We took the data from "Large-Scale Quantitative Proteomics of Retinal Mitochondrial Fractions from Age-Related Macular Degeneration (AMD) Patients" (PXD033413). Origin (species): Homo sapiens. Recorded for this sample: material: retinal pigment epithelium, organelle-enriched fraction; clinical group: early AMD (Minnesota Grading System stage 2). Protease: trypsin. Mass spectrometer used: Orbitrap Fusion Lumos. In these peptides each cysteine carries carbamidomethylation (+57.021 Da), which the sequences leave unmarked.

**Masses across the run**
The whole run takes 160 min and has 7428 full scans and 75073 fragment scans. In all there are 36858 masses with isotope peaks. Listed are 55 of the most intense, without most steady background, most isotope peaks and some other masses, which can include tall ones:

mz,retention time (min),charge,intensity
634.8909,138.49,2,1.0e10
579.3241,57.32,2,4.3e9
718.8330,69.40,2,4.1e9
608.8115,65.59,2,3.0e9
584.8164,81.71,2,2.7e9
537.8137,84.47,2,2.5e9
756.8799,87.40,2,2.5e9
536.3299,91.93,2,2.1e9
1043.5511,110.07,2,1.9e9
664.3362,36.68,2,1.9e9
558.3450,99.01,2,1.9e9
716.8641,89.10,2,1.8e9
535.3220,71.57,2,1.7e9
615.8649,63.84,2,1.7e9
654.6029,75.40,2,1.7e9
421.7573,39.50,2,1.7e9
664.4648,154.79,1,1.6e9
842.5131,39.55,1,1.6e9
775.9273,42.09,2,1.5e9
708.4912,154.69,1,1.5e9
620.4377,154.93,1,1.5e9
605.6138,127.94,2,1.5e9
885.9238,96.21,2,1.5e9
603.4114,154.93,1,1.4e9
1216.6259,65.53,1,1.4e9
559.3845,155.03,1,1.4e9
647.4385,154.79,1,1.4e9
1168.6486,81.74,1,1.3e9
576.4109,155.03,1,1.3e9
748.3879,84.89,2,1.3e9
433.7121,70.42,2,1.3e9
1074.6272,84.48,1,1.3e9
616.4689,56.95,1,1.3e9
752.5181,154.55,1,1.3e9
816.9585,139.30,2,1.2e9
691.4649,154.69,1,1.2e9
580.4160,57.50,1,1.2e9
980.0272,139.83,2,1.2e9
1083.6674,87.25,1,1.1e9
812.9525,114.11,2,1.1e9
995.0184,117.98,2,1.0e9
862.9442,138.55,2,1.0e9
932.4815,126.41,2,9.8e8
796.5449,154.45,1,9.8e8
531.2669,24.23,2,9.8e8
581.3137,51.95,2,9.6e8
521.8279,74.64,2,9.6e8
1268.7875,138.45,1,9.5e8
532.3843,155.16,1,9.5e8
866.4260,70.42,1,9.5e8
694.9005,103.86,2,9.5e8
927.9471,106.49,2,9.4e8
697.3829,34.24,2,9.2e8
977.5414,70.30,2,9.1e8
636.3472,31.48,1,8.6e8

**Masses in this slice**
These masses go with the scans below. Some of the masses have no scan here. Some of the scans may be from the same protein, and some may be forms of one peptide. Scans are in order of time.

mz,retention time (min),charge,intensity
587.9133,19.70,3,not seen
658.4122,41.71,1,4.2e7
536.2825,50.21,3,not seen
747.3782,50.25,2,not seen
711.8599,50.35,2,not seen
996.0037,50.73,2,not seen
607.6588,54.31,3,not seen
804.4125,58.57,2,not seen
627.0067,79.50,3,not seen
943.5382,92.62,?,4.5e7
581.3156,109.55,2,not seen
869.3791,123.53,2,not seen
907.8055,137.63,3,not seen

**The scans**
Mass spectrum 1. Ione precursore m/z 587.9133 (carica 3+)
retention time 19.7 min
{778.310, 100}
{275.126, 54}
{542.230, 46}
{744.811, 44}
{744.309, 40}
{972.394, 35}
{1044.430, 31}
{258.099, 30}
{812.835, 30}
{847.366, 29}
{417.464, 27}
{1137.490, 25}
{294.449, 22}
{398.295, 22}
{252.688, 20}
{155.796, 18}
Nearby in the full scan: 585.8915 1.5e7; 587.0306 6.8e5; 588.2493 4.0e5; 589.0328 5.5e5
Shortlist:
1) HHGNLCAGHGECEAGR, probability 90%
Peak assignments:
{778.310, 100} (y7)
{275.126, 54} (b2)
{542.230, 46} (y15+++)
{744.811, 44} (y14++ M+1)
{744.309, 40} (y14++)
{972.394, 35} (y9)
{1044.430, 31} (?)
{258.099, 30} (?)
{812.835, 30} (y15++)
{847.366, 29} (b8)
{417.464, 27} (?)
{1137.490, 25} (?)
{294.449, 22} (?)
{398.295, 22} (?)
{252.688, 20} (?)
{155.796, 18} (?)

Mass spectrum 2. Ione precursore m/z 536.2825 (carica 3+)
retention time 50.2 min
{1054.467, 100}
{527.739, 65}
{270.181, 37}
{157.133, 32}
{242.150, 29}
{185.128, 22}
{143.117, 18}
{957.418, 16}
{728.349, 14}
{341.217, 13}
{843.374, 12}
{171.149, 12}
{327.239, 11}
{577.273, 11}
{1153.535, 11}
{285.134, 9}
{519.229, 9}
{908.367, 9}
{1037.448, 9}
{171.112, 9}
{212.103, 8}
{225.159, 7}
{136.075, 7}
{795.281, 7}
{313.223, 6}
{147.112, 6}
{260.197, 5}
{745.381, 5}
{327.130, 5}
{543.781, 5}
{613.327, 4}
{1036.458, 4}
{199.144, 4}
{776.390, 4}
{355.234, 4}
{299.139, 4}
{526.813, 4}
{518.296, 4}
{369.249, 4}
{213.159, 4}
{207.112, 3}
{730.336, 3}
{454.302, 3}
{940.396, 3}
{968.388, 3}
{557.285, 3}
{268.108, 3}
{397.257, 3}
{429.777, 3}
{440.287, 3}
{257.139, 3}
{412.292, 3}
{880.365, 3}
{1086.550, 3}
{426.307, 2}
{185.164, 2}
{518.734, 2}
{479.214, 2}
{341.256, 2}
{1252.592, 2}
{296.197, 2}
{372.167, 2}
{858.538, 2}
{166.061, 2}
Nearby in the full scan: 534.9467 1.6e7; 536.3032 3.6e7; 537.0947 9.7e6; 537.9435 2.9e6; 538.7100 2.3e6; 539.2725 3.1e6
Shortlist:
1) LAGIVVPNDGNCHLK, probability 99%
Peak assignments:
{1054.467, 100} (y9)
{527.739, 65} (y9++)
{270.181, 37} (int(GIV))
{157.133, 32} (a2)
{242.150, 29} (b3)
{185.128, 22} (b2)
{143.117, 18} (int(GI-CO))
{957.418, 16} (y8)
{728.349, 14} (y6)
{341.217, 13} (int(AGIV))
{843.374, 12} (y7)
{171.149, 12} (int(VV-CO))
{327.239, 11} (a4)
{577.273, 11} (y10++)
{1153.535, 11} (y10)
{285.134, 9} (?)
{519.229, 9} (y9-NH3++)
{908.367, 9} (?)
{1037.448, 9} (y9-NH3)
{171.112, 9} (int(GI))
{212.103, 8} (int(PN))
{225.159, 7} (?)
{136.075, 7} (?)
{795.281, 7} (?)
{313.223, 6} (?)
{147.112, 6} (y1)
{260.197, 5} (y2)
{745.381, 5} (?)
{327.130, 5} (int(PND))
{543.781, 5} (?)
{613.327, 4} (?)
{1036.458, 4} (y9-H2O)
{199.144, 4} (int(VV))
{776.390, 4} (?)
{355.234, 4} (b4)
{299.139, 4} (?)
{526.813, 4} (?)
{518.296, 4} (?)
{369.249, 4} (int(GIVV))
{213.159, 4} (int(IV))
{207.112, 3} (?)
{730.336, 3} (?)
{454.302, 3} (b5)
{940.396, 3} (y8-NH3)
{968.388, 3} (?)
{557.285, 3} (y4)
{268.108, 3} (?)
{397.257, 3} (y3)
{429.777, 3} (?)
{440.287, 3} (?)
{257.139, 3} (?)
{412.292, 3} (?)
{880.365, 3} (?)
{1086.550, 3} (?)
{426.307, 2} (a5)
{185.164, 2} (int(IV-CO))
{518.734, 2} (y9-H2O++)
{479.214, 2} (y8++)
{341.256, 2} (?)
{1252.592, 2} (?)
{296.197, 2} (int(VVP))
{372.167, 2} (?)
{858.538, 2} (?)
{166.061, 2} (?)
Likely also present: FHSFPNVYHELSK (3+, m/z 535.60): 285.13 b2, 372.17 b3, 613.33 y5, 776.39 y6, 1086.55 y9

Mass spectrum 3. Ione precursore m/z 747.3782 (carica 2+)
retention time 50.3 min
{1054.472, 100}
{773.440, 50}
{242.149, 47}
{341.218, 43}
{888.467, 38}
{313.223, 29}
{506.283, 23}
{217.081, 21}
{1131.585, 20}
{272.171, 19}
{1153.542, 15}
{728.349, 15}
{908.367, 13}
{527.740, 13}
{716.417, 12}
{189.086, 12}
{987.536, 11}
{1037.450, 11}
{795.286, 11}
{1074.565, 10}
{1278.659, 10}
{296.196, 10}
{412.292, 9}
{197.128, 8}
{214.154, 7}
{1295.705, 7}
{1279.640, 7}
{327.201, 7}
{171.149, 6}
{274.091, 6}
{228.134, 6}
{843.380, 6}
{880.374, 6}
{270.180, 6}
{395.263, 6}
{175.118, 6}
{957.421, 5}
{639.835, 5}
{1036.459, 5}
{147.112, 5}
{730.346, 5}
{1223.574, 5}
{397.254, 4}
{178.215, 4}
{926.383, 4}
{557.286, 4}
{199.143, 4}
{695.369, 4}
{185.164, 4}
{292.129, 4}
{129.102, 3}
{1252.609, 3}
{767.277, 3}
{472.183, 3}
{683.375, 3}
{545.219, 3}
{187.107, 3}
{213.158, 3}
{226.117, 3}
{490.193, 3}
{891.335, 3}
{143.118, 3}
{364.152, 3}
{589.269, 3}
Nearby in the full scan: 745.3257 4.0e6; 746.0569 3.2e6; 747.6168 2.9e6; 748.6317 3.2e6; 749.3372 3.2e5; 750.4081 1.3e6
Against scan 2, the neutral mass is about 113.08 Da lighter. Recurring here: scan 2's y3, y4, y6, y7, y8, y9, y9++ and y10. Shifted by that mass: scan 2's b4 to 242.15 (b3 here), b5 to 341.22 (b4 here).
Shortlist:
1) AGIVVPNDGNCHLK, probability 99%
Peak assignments:
{1054.472, 100} (y9)
{773.440, 50} (?)
{242.149, 47} (b3)
{341.218, 43} (b4)
{888.467, 38} (?)
{313.223, 29} (a4)
{506.283, 23} (?)
{217.081, 21} (?)
{1131.585, 20} (?)
{272.171, 19} (?)
{1153.542, 15} (y10)
{728.349, 15} (y6)
{908.367, 13} (?)
{527.740, 13} (y9++)
{716.417, 12} (?)
{189.086, 12} (?)
{987.536, 11} (?)
{1037.450, 11} (y9-NH3)
{795.286, 11} (?)
{1074.565, 10} (?)
{1278.659, 10} (?)
{296.196, 10} (int(VVP))
{412.292, 9} (?)
{197.128, 8} (?)
{214.154, 7} (a3)
{1295.705, 7} (?)
{1279.640, 7} (?)
{327.201, 7} (?)
{171.149, 6} (?)
{274.091, 6} (?)
{228.134, 6} (?)
{843.380, 6} (y7)
{880.374, 6} (?)
{270.180, 6} (int(GIV))
{395.263, 6} (?)
{175.118, 6} (?)
{957.421, 5} (y8)
{639.835, 5} (?)
{1036.459, 5} (y9-H2O)
{147.112, 5} (y1)
{730.346, 5} (?)
{1223.574, 5} (?)
{397.254, 4} (y3)
{178.215, 4} (?)
{926.383, 4} (?)
{557.286, 4} (y4)
{199.143, 4} (?)
{695.369, 4} (?)
{185.164, 4} (?)
{292.129, 4} (?)
{129.102, 3} (y1-H2O)
{1252.609, 3} (y11)
{767.277, 3} (?)
{472.183, 3} (?)
{683.375, 3} (?)
{545.219, 3} (?)
{187.107, 3} (?)
{213.158, 3} (?)
{226.117, 3} (?)
{490.193, 3} (?)
{891.335, 3} (?)
{143.118, 3} (?)
{364.152, 3} (?)
{589.269, 3} (?)

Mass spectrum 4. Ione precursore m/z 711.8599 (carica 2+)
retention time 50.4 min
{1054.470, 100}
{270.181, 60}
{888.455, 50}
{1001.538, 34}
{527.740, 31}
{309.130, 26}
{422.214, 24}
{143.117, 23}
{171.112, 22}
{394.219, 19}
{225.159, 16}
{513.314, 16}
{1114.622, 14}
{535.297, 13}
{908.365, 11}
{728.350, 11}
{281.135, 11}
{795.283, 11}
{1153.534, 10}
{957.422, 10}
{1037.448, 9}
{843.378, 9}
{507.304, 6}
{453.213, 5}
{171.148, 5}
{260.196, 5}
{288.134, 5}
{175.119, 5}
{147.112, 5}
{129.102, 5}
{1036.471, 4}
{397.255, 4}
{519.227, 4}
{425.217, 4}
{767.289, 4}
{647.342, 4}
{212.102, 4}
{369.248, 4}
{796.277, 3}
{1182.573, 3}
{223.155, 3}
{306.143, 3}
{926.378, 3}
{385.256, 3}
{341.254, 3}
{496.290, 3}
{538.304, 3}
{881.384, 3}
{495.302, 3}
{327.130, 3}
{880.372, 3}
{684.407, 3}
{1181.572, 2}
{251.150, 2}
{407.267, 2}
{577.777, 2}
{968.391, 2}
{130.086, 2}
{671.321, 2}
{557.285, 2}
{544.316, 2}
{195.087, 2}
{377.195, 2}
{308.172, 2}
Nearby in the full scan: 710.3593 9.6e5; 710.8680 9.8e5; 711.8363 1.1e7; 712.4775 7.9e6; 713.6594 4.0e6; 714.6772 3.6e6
Against scan 3, this peptide measures about 71.04 Da lighter. Shared peaks include that scan's y3, y4, y6, y7, y8, y9, y9++ and y10. Shifted by that mass: scan 3's b3 to 171.11 (b2 here), b4 to 270.18 (b3 here).
Shortlist:
1) GIVVPNDGNCHLK, probability 99%
Peak assignments:
{1054.470, 100} (y9)
{270.181, 60} (b3)
{888.455, 50} (?)
{1001.538, 34} (?)
{527.740, 31} (y9++)
{309.130, 26} (?)
{422.214, 24} (?)
{143.117, 23} (a2)
{171.112, 22} (b2)
{394.219, 19} (?)
{225.159, 16} (?)
{513.314, 16} (?)
{1114.622, 14} (?)
{535.297, 13} (?)
{908.365, 11} (?)
{728.350, 11} (y6)
{281.135, 11} (?)
{795.283, 11} (?)
{1153.534, 10} (y10)
{957.422, 10} (y8)
{1037.448, 9} (y9-NH3)
{843.378, 9} (y7)
{507.304, 6} (?)
{453.213, 5} (?)
{171.148, 5} (?)
{260.196, 5} (y2)
{288.134, 5} (?)
{175.119, 5} (?)
{147.112, 5} (y1)
{129.102, 5} (y1-H2O)
{1036.471, 4} (?)
{397.255, 4} (y3)
{519.227, 4} (y9-NH3++)
{425.217, 4} (?)
{767.289, 4} (?)
{647.342, 4} (?)
{212.102, 4} (int(PN))
{369.248, 4} (b4)
{796.277, 3} (?)
{1182.573, 3} (?)
{223.155, 3} (int(HL-CO))
{306.143, 3} (?)
{926.378, 3} (?)
{385.256, 3} (?)
{341.254, 3} (a4)
{496.290, 3} (?)
{538.304, 3} (?)
{881.384, 3} (?)
{495.302, 3} (?)
{327.130, 3} (int(PND))
{880.372, 3} (?)
{684.407, 3} (?)
{1181.572, 2} (?)
{251.150, 2} (int(HL))
{407.267, 2} (?)
{577.777, 2} (?)
{968.391, 2} (?)
{130.086, 2} (y1-NH3)
{671.321, 2} (y5)
{557.285, 2} (y4)
{544.316, 2} (?)
{195.087, 2} (?)
{377.195, 2} (?)
{308.172, 2} (?)

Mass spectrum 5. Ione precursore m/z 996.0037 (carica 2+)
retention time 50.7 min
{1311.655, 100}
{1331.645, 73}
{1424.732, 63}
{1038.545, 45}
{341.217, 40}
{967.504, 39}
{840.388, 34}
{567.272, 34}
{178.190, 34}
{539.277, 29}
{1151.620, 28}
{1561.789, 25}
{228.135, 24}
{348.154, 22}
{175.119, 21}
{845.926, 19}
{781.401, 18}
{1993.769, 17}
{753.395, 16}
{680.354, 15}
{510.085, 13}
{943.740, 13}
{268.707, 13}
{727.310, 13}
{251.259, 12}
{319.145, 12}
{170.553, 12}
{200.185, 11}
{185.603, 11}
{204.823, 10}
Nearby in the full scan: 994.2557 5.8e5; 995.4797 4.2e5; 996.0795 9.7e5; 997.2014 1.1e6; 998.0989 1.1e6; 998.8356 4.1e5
Shortlist:
1) INMAHLCIAGSHAVNGVAR, probability 90%
Peak assignments:
{1311.655, 100} (y13)
{1331.645, 73} (?)
{1424.732, 63} (y14)
{1038.545, 45} (y11)
{341.217, 40} (?)
{967.504, 39} (y10)
{840.388, 34} (b7)
{567.272, 34} (b5)
{178.190, 34} (?)
{539.277, 29} (a5)
{1151.620, 28} (y12)
{1561.789, 25} (y15)
{228.135, 24} (b2)
{348.154, 22} (?)
{175.119, 21} (y1)
{845.926, 19} (?)
{781.401, 18} (y15++)
{1993.769, 17} (?)
{753.395, 16} (?)
{680.354, 15} (b6)
{510.085, 13} (?)
{943.740, 13} (?)
{268.707, 13} (?)
{727.310, 13} (?)
{251.259, 12} (?)
{319.145, 12} (?)
{170.553, 12} (?)
{200.185, 11} (?)
{185.603, 11} (?)
{204.823, 10} (?)

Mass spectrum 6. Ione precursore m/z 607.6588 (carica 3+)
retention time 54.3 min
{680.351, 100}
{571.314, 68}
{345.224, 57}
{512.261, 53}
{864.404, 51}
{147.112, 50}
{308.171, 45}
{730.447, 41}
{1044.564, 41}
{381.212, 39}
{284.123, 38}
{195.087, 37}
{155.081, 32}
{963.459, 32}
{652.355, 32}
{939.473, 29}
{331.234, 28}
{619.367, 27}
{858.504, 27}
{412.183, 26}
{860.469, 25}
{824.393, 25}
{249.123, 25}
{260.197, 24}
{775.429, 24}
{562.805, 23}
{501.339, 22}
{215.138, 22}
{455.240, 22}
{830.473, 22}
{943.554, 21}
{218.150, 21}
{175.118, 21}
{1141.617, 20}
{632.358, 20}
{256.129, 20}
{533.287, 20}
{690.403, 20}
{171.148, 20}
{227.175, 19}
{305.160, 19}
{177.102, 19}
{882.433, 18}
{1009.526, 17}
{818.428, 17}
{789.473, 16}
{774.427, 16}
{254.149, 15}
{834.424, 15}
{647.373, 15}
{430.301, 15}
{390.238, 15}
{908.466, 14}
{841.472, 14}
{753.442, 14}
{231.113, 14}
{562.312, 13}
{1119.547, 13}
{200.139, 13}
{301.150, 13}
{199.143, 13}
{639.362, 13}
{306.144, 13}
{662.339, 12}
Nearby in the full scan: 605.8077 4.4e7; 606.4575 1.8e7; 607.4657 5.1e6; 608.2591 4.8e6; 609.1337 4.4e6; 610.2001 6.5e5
Shortlist:
1) GHLFGPAPGEQTQAVAIK, probability 99%
Peak assignments:
{680.351, 100} (b7)
{571.314, 68} (y11++)
{345.224, 57} (?)
{512.261, 53} (b5)
{864.404, 51} (?)
{147.112, 50} (y1)
{308.171, 45} (b3)
{730.447, 41} (y7)
{1044.564, 41} (y10)
{381.212, 39} (?)
{284.123, 38} (int(PGE))
{195.087, 37} (b2)
{155.081, 32} (int(GP))
{963.459, 32} (b10)
{652.355, 32} (a7)
{939.473, 29} (?)
{331.234, 28} (y3)
{619.367, 27} (?)
{858.504, 27} (y8)
{412.183, 26} (int(PGEQ))
{860.469, 25} (?)
{824.393, 25} (?)
{249.123, 25} (?)
{260.197, 24} (y2)
{775.429, 24} (?)
{562.805, 23} (y11-NH3++)
{501.339, 22} (y5)
{215.138, 22} (?)
{455.240, 22} (b4)
{830.473, 22} (?)
{943.554, 21} (?)
{218.150, 21} (?)
{175.118, 21} (?)
{1141.617, 20} (y11)
{632.358, 20} (?)
{256.129, 20} (?)
{533.287, 20} (?)
{690.403, 20} (?)
{171.148, 20} (?)
{227.175, 19} (?)
{305.160, 19} (b6++)
{177.102, 19} (?)
{882.433, 18} (?)
{1009.526, 17} (?)
{818.428, 17} (?)
{789.473, 16} (?)
{774.427, 16} (?)
{254.149, 15} (?)
{834.424, 15} (b9)
{647.373, 15} (?)
{430.301, 15} (y4)
{390.238, 15} (?)
{908.466, 14} (?)
{841.472, 14} (y8-NH3)
{753.442, 14} (?)
{231.113, 14} (?)
{562.312, 13} (y11-H2O++)
{1119.547, 13} (?)
{200.139, 13} (?)
{301.150, 13} (int(TQA))
{199.143, 13} (?)
{639.362, 13} (?)
{306.144, 13} (?)
{662.339, 12} (b7-H2O)

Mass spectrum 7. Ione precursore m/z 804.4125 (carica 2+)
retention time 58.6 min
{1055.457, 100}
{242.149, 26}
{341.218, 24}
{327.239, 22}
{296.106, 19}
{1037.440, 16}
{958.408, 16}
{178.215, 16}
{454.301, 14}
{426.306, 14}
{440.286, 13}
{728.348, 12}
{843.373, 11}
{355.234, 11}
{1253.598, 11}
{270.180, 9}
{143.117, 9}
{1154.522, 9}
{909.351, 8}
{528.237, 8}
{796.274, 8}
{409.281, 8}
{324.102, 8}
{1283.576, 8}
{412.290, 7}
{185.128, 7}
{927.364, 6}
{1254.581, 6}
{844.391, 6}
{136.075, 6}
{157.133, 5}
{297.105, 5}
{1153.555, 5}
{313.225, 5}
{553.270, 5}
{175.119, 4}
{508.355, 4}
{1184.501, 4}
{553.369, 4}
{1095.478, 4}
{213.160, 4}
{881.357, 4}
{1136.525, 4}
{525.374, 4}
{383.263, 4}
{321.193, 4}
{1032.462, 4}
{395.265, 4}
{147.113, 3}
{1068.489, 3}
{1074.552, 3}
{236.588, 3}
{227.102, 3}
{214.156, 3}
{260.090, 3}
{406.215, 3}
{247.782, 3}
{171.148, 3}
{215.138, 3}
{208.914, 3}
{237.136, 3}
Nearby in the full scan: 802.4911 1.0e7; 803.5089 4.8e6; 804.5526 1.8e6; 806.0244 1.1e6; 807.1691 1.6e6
Against scan 2, this peptide measures about 0.98 Da heavier. Shared peaks include scan 2's b2, b3, b4, b5, y1, y6 and y7. Moved by the same mass, divided by the ion's charge: scan 2's y8 to 958.41, y9 to 1055.46, y9++ to 528.24, y10 to 1154.52.
Shortlist:
1) LAGIVVPN[Deamidated]DGNCHLK, probability 98%
Peak assignments:
{1055.457, 100} (y9)
{242.149, 26} (b3)
{341.218, 24} (int(AGIV))
{327.239, 22} (a4)
{296.106, 19} (?)
{1037.440, 16} (y9-H2O)
{958.408, 16} (y8)
{178.215, 16} (?)
{454.301, 14} (b5)
{426.306, 14} (a5)
{440.286, 13} (?)
{728.348, 12} (y6)
{843.373, 11} (y7)
{355.234, 11} (b4)
{1253.598, 11} (y11)
{270.180, 9} (int(GIV))
{143.117, 9} (?)
{1154.522, 9} (y10)
{909.351, 8} (?)
{528.237, 8} (y9++)
{796.274, 8} (?)
{409.281, 8} (int(IVVP))
{324.102, 8} (?)
{1283.576, 8} (?)
{412.290, 7} (?)
{185.128, 7} (b2)
{927.364, 6} (?)
{1254.581, 6} (?)
{844.391, 6} (?)
{136.075, 6} (?)
{157.133, 5} (a2)
{297.105, 5} (?)
{1153.555, 5} (?)
{313.225, 5} (?)
{553.270, 5} (?)
{175.119, 4} (?)
{508.355, 4} (?)
{1184.501, 4} (?)
{553.369, 4} (b6)
{1095.478, 4} (?)
{213.160, 4} (int(IV))
{881.357, 4} (?)
{1136.525, 4} (y10-H2O)
{525.374, 4} (a6)
{383.263, 4} (?)
{321.193, 4} (?)
{1032.462, 4} (?)
{395.265, 4} (?)
{147.113, 3} (y1)
{1068.489, 3} (?)
{1074.552, 3} (?)
{236.588, 3} (?)
{227.102, 3} (?)
{214.156, 3} (a3)
{260.090, 3} (?)
{406.215, 3} (?)
{247.782, 3} (?)
{171.148, 3} (?)
{215.138, 3} (?)
{208.914, 3} (?)
{237.136, 3} (?)

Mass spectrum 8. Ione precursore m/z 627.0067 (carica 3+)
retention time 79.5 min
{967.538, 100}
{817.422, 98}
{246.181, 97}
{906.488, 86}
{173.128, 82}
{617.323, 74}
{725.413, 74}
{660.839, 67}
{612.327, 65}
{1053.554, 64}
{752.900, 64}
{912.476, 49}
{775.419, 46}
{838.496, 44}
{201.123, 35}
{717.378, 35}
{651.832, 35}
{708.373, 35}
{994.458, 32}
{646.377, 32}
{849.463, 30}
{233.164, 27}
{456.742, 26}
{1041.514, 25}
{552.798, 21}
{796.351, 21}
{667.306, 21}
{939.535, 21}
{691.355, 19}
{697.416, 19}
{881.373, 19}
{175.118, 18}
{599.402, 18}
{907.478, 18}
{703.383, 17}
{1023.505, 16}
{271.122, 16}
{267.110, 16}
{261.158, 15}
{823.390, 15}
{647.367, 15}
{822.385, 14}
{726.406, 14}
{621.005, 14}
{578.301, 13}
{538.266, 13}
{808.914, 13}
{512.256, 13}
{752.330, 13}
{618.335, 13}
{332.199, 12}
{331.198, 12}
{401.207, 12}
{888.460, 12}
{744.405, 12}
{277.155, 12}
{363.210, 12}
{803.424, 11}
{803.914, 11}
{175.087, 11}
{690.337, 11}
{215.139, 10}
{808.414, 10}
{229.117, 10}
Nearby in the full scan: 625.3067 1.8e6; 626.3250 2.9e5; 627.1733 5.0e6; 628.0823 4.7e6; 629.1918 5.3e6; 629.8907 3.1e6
Shortlist:
1) MRLPNLLEHESLAEVK, probability 99%
Peak assignments:
{967.538, 100} (b8)
{817.422, 98} (b14++)
{246.181, 97} (y2)
{906.488, 86} (?)
{173.128, 82} (?)
{617.323, 74} (b10++)
{725.413, 74} (b6)
{660.839, 67} (b11++)
{612.327, 65} (b5)
{1053.554, 64} (?)
{752.900, 64} (b13++)
{912.476, 49} (y8)
{775.419, 46} (y7)
{838.496, 44} (b7)
{201.123, 35} (b3++)
{717.378, 35} (b12++)
{651.832, 35} (b11-H2O++)
{708.373, 35} (?)
{994.458, 32} (?)
{646.377, 32} (y6)
{849.463, 30} (?)
{233.164, 27} (?)
{456.742, 26} (y8++)
{1041.514, 25} (y9)
{552.798, 21} (b9++)
{796.351, 21} (?)
{667.306, 21} (?)
{939.535, 21} (?)
{691.355, 19} (?)
{697.416, 19} (a6)
{881.373, 19} (?)
{175.118, 18} (?)
{599.402, 18} (?)
{907.478, 18} (?)
{703.383, 17} (?)
{1023.505, 16} (y9-H2O)
{271.122, 16} (b2-NH3)
{267.110, 16} (int(EH))
{261.158, 15} (?)
{823.390, 15} (?)
{647.367, 15} (?)
{822.385, 14} (?)
{726.406, 14} (?)
{621.005, 14} (precursor-H2O+++)
{578.301, 13} (?)
{538.266, 13} (?)
{808.914, 13} (b14-NH3++)
{512.256, 13} (y9-H2O++)
{752.330, 13} (?)
{618.335, 13} (?)
{332.199, 12} (?)
{331.198, 12} (?)
{401.207, 12} (?)
{888.460, 12} (?)
{744.405, 12} (?)
{277.155, 12} (?)
{363.210, 12} (b6++)
{803.424, 11} (?)
{803.914, 11} (?)
{175.087, 11} (?)
{690.337, 11} (?)
{215.139, 10} (?)
{808.414, 10} (b14-H2O++)
{229.117, 10} (int(EV))

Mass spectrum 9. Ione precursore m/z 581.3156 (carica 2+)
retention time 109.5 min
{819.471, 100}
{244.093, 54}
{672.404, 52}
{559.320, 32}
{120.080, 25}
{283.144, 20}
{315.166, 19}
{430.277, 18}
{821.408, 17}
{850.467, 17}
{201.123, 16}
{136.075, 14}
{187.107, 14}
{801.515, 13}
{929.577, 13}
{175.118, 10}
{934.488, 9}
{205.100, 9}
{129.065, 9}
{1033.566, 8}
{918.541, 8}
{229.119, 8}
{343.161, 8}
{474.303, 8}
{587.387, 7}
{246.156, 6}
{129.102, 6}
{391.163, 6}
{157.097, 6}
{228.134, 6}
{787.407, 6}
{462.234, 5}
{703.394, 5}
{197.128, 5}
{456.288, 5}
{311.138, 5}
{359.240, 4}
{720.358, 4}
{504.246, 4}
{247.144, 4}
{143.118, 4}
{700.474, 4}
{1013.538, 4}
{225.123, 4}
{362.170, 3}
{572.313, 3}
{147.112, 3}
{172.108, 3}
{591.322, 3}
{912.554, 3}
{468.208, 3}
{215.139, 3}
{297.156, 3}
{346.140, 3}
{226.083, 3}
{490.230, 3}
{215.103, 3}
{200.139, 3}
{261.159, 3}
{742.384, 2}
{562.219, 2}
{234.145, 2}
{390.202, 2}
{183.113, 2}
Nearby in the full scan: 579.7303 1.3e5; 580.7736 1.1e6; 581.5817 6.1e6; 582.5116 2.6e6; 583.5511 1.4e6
Shortlist:
1) GADVFLEALAR, probability 99%
Peak assignments:
{819.471, 100} (y7)
{244.093, 54} (b3)
{672.404, 52} (y6)
{559.320, 32} (y5)
{120.080, 25} (imm F)
{283.144, 20} (?)
{315.166, 19} (a4)
{430.277, 18} (y4)
{821.408, 17} (?)
{850.467, 17} (?)
{201.123, 16} (?)
{136.075, 14} (?)
{187.107, 14} (int(DV-CO))
{801.515, 13} (?)
{929.577, 13} (?)
{175.118, 10} (y1)
{934.488, 9} (?)
{205.100, 9} (?)
{129.065, 9} (b2)
{1033.566, 8} (y9)
{918.541, 8} (y8)
{229.119, 8} (?)
{343.161, 8} (b4)
{474.303, 8} (?)
{587.387, 7} (?)
{246.156, 6} (y2)
{129.102, 6} (?)
{391.163, 6} (?)
{157.097, 6} (?)
{228.134, 6} (?)
{787.407, 6} (?)
{462.234, 5} (a5)
{703.394, 5} (?)
{197.128, 5} (?)
{456.288, 5} (?)
{311.138, 5} (?)
{359.240, 4} (y3)
{720.358, 4} (?)
{504.246, 4} (?)
{247.144, 4} (int(VF))
{143.118, 4} (?)
{700.474, 4} (?)
{1013.538, 4} (?)
{225.123, 4} (?)
{362.170, 3} (int(DVF))
{572.313, 3} (precursor-H2O++)
{147.112, 3} (?)
{172.108, 3} (?)
{591.322, 3} (?)
{912.554, 3} (?)
{468.208, 3} (?)
{215.139, 3} (?)
{297.156, 3} (?)
{346.140, 3} (?)
{226.083, 3} (b3-H2O)
{490.230, 3} (b5)
{215.103, 3} (int(DV))
{200.139, 3} (?)
{261.159, 3} (int(FL))
{742.384, 2} (?)
{562.219, 2} (?)
{234.145, 2} (?)
{390.202, 2} (int(FLE))
{183.113, 2} (?)

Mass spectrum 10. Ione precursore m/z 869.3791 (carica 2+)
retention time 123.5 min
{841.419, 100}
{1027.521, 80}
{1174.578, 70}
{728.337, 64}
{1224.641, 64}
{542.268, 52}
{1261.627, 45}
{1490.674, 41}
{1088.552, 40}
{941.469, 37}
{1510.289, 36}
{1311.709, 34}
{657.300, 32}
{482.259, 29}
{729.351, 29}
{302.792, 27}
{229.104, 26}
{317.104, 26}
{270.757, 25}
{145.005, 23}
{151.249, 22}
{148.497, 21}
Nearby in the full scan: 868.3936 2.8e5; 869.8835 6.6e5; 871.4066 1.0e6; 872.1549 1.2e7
Shortlist:
1) CSNDSFSVIADYFGR, probability 99%
Peak assignments:
{841.419, 100} (y7)
{1027.521, 80} (y9)
{1174.578, 70} (y10)
{728.337, 64} (y6)
{1224.641, 64} (?)
{542.268, 52} (y4)
{1261.627, 45} (y11)
{1490.674, 41} (y13)
{1088.552, 40} (?)
{941.469, 37} (?)
{1510.289, 36} (?)
{1311.709, 34} (?)
{657.300, 32} (y5)
{482.259, 29} (?)
{729.351, 29} (?)
{302.792, 27} (?)
{229.104, 26} (?)
{317.104, 26} (?)
{270.757, 25} (?)
{145.005, 23} (?)
{151.249, 22} (?)
{148.497, 21} (?)

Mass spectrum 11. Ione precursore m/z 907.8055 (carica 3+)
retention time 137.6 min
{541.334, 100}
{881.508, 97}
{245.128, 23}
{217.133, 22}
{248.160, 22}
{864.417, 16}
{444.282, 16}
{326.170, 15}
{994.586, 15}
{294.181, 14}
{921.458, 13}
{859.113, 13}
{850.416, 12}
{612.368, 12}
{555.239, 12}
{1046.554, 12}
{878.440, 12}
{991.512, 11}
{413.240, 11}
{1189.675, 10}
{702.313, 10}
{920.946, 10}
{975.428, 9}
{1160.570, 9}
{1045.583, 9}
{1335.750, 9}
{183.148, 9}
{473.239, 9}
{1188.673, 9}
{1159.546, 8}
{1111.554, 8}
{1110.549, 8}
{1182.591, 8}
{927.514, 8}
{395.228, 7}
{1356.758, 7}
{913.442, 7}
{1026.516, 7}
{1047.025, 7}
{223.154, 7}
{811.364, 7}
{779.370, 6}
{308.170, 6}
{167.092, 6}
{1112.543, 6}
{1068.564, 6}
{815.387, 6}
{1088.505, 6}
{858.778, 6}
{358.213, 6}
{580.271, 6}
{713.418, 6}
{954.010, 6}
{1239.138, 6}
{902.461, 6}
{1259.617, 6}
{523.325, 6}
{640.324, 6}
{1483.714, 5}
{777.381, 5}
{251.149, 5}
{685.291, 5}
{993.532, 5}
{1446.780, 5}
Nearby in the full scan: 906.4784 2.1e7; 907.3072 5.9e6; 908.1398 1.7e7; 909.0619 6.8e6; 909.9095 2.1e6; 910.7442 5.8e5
Shortlist:
1) FPLDNDLCIAVQFGHLPATAPPVTK, probability 98%
Peak assignments:
{541.334, 100} (y5)
{881.508, 97} (y9)
{245.128, 23} (b2)
{217.133, 22} (a2)
{248.160, 22} (y2)
{864.417, 16} (b15++)
{444.282, 16} (y4)
{326.170, 15} (int(PLD))
{994.586, 15} (y10)
{294.181, 14} (int(PPV))
{921.458, 13} (?)
{859.113, 13} (y24+++ M+1)
{850.416, 12} (?)
{612.368, 12} (y6)
{555.239, 12} (int(PLDND))
{1046.554, 12} (?)
{878.440, 12} (?)
{991.512, 11} (?)
{413.240, 11} (?)
{1189.675, 10} (y12 M+1)
{702.313, 10} (b6)
{920.946, 10} (b16++)
{975.428, 9} (b8)
{1160.570, 9} (?)
{1045.583, 9} (?)
{1335.750, 9} (y13)
{183.148, 9} (?)
{473.239, 9} (b4)
{1188.673, 9} (y12)
{1159.546, 8} (b10)
{1111.554, 8} (?)
{1110.549, 8} (?)
{1182.591, 8} (y22++)
{927.514, 8} (?)
{395.228, 7} (int(PPVT))
{1356.758, 7} (?)
{913.442, 7} (?)
{1026.516, 7} (?)
{1047.025, 7} (b19-NH3++)
{223.154, 7} (int(HL-CO))
{811.364, 7} (?)
{779.370, 6} (?)
{308.170, 6} (int(GHL))
{167.092, 6} (?)
{1112.543, 6} (?)
{1068.564, 6} (?)
{815.387, 6} (b7)
{1088.505, 6} (b9)
{858.778, 6} (y24+++)
{358.213, 6} (b3)
{580.271, 6} (?)
{713.418, 6} (y7)
{954.010, 6} (y18++)
{1239.138, 6} (y23++)
{902.461, 6} (?)
{1259.617, 6} (?)
{523.325, 6} (y5-H2O)
{640.324, 6} (?)
{1483.714, 5} (?)
{777.381, 5} (?)
{251.149, 5} (int(HL))
{685.291, 5} (b6-NH3)
{993.532, 5} (?)
{1446.780, 5} (y14-NH3)

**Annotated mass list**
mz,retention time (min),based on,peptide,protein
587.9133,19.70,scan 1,HHGNLCAGHGECEAGR,ITGB8
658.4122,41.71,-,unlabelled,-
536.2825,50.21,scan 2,LAGIVVPNDGNCHLK,ITGB8
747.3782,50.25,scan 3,AGIVVPNDGNCHLK,ITGB8
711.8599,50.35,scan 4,GIVVPNDGNCHLK,ITGB8
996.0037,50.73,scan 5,INMAHLCIAGSHAVNGVAR,PYGM
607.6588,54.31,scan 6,GHLFGPAPGEQTQAVAIK,ROR2
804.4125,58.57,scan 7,LAGIVVPN[Deamidated]DGNCHLK,ITGB8
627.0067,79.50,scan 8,MRLPNLLEHESLAEVK,SFRP5
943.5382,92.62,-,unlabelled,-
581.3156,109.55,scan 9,GADVFLEALAR,GYS1
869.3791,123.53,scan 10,CSNDSFSVIADYFGR,VPS11
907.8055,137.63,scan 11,FPLDNDLCIAVQFGHLPATAPPVTK,SFRP5

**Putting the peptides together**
- Scans 1, 2, 3, 4 and 7: 4 peptides of Integrin beta-8 (ITGB8, P26012). These scans cover residues 296-310 and 556-571 of its 769 residues.
- Scans 8 and 11: 2 peptides of Secreted frizzled-related protein 5 (SFRP5, Q5T4F7). These scans cover residues 71-86 and 155-179 of its 317 residues.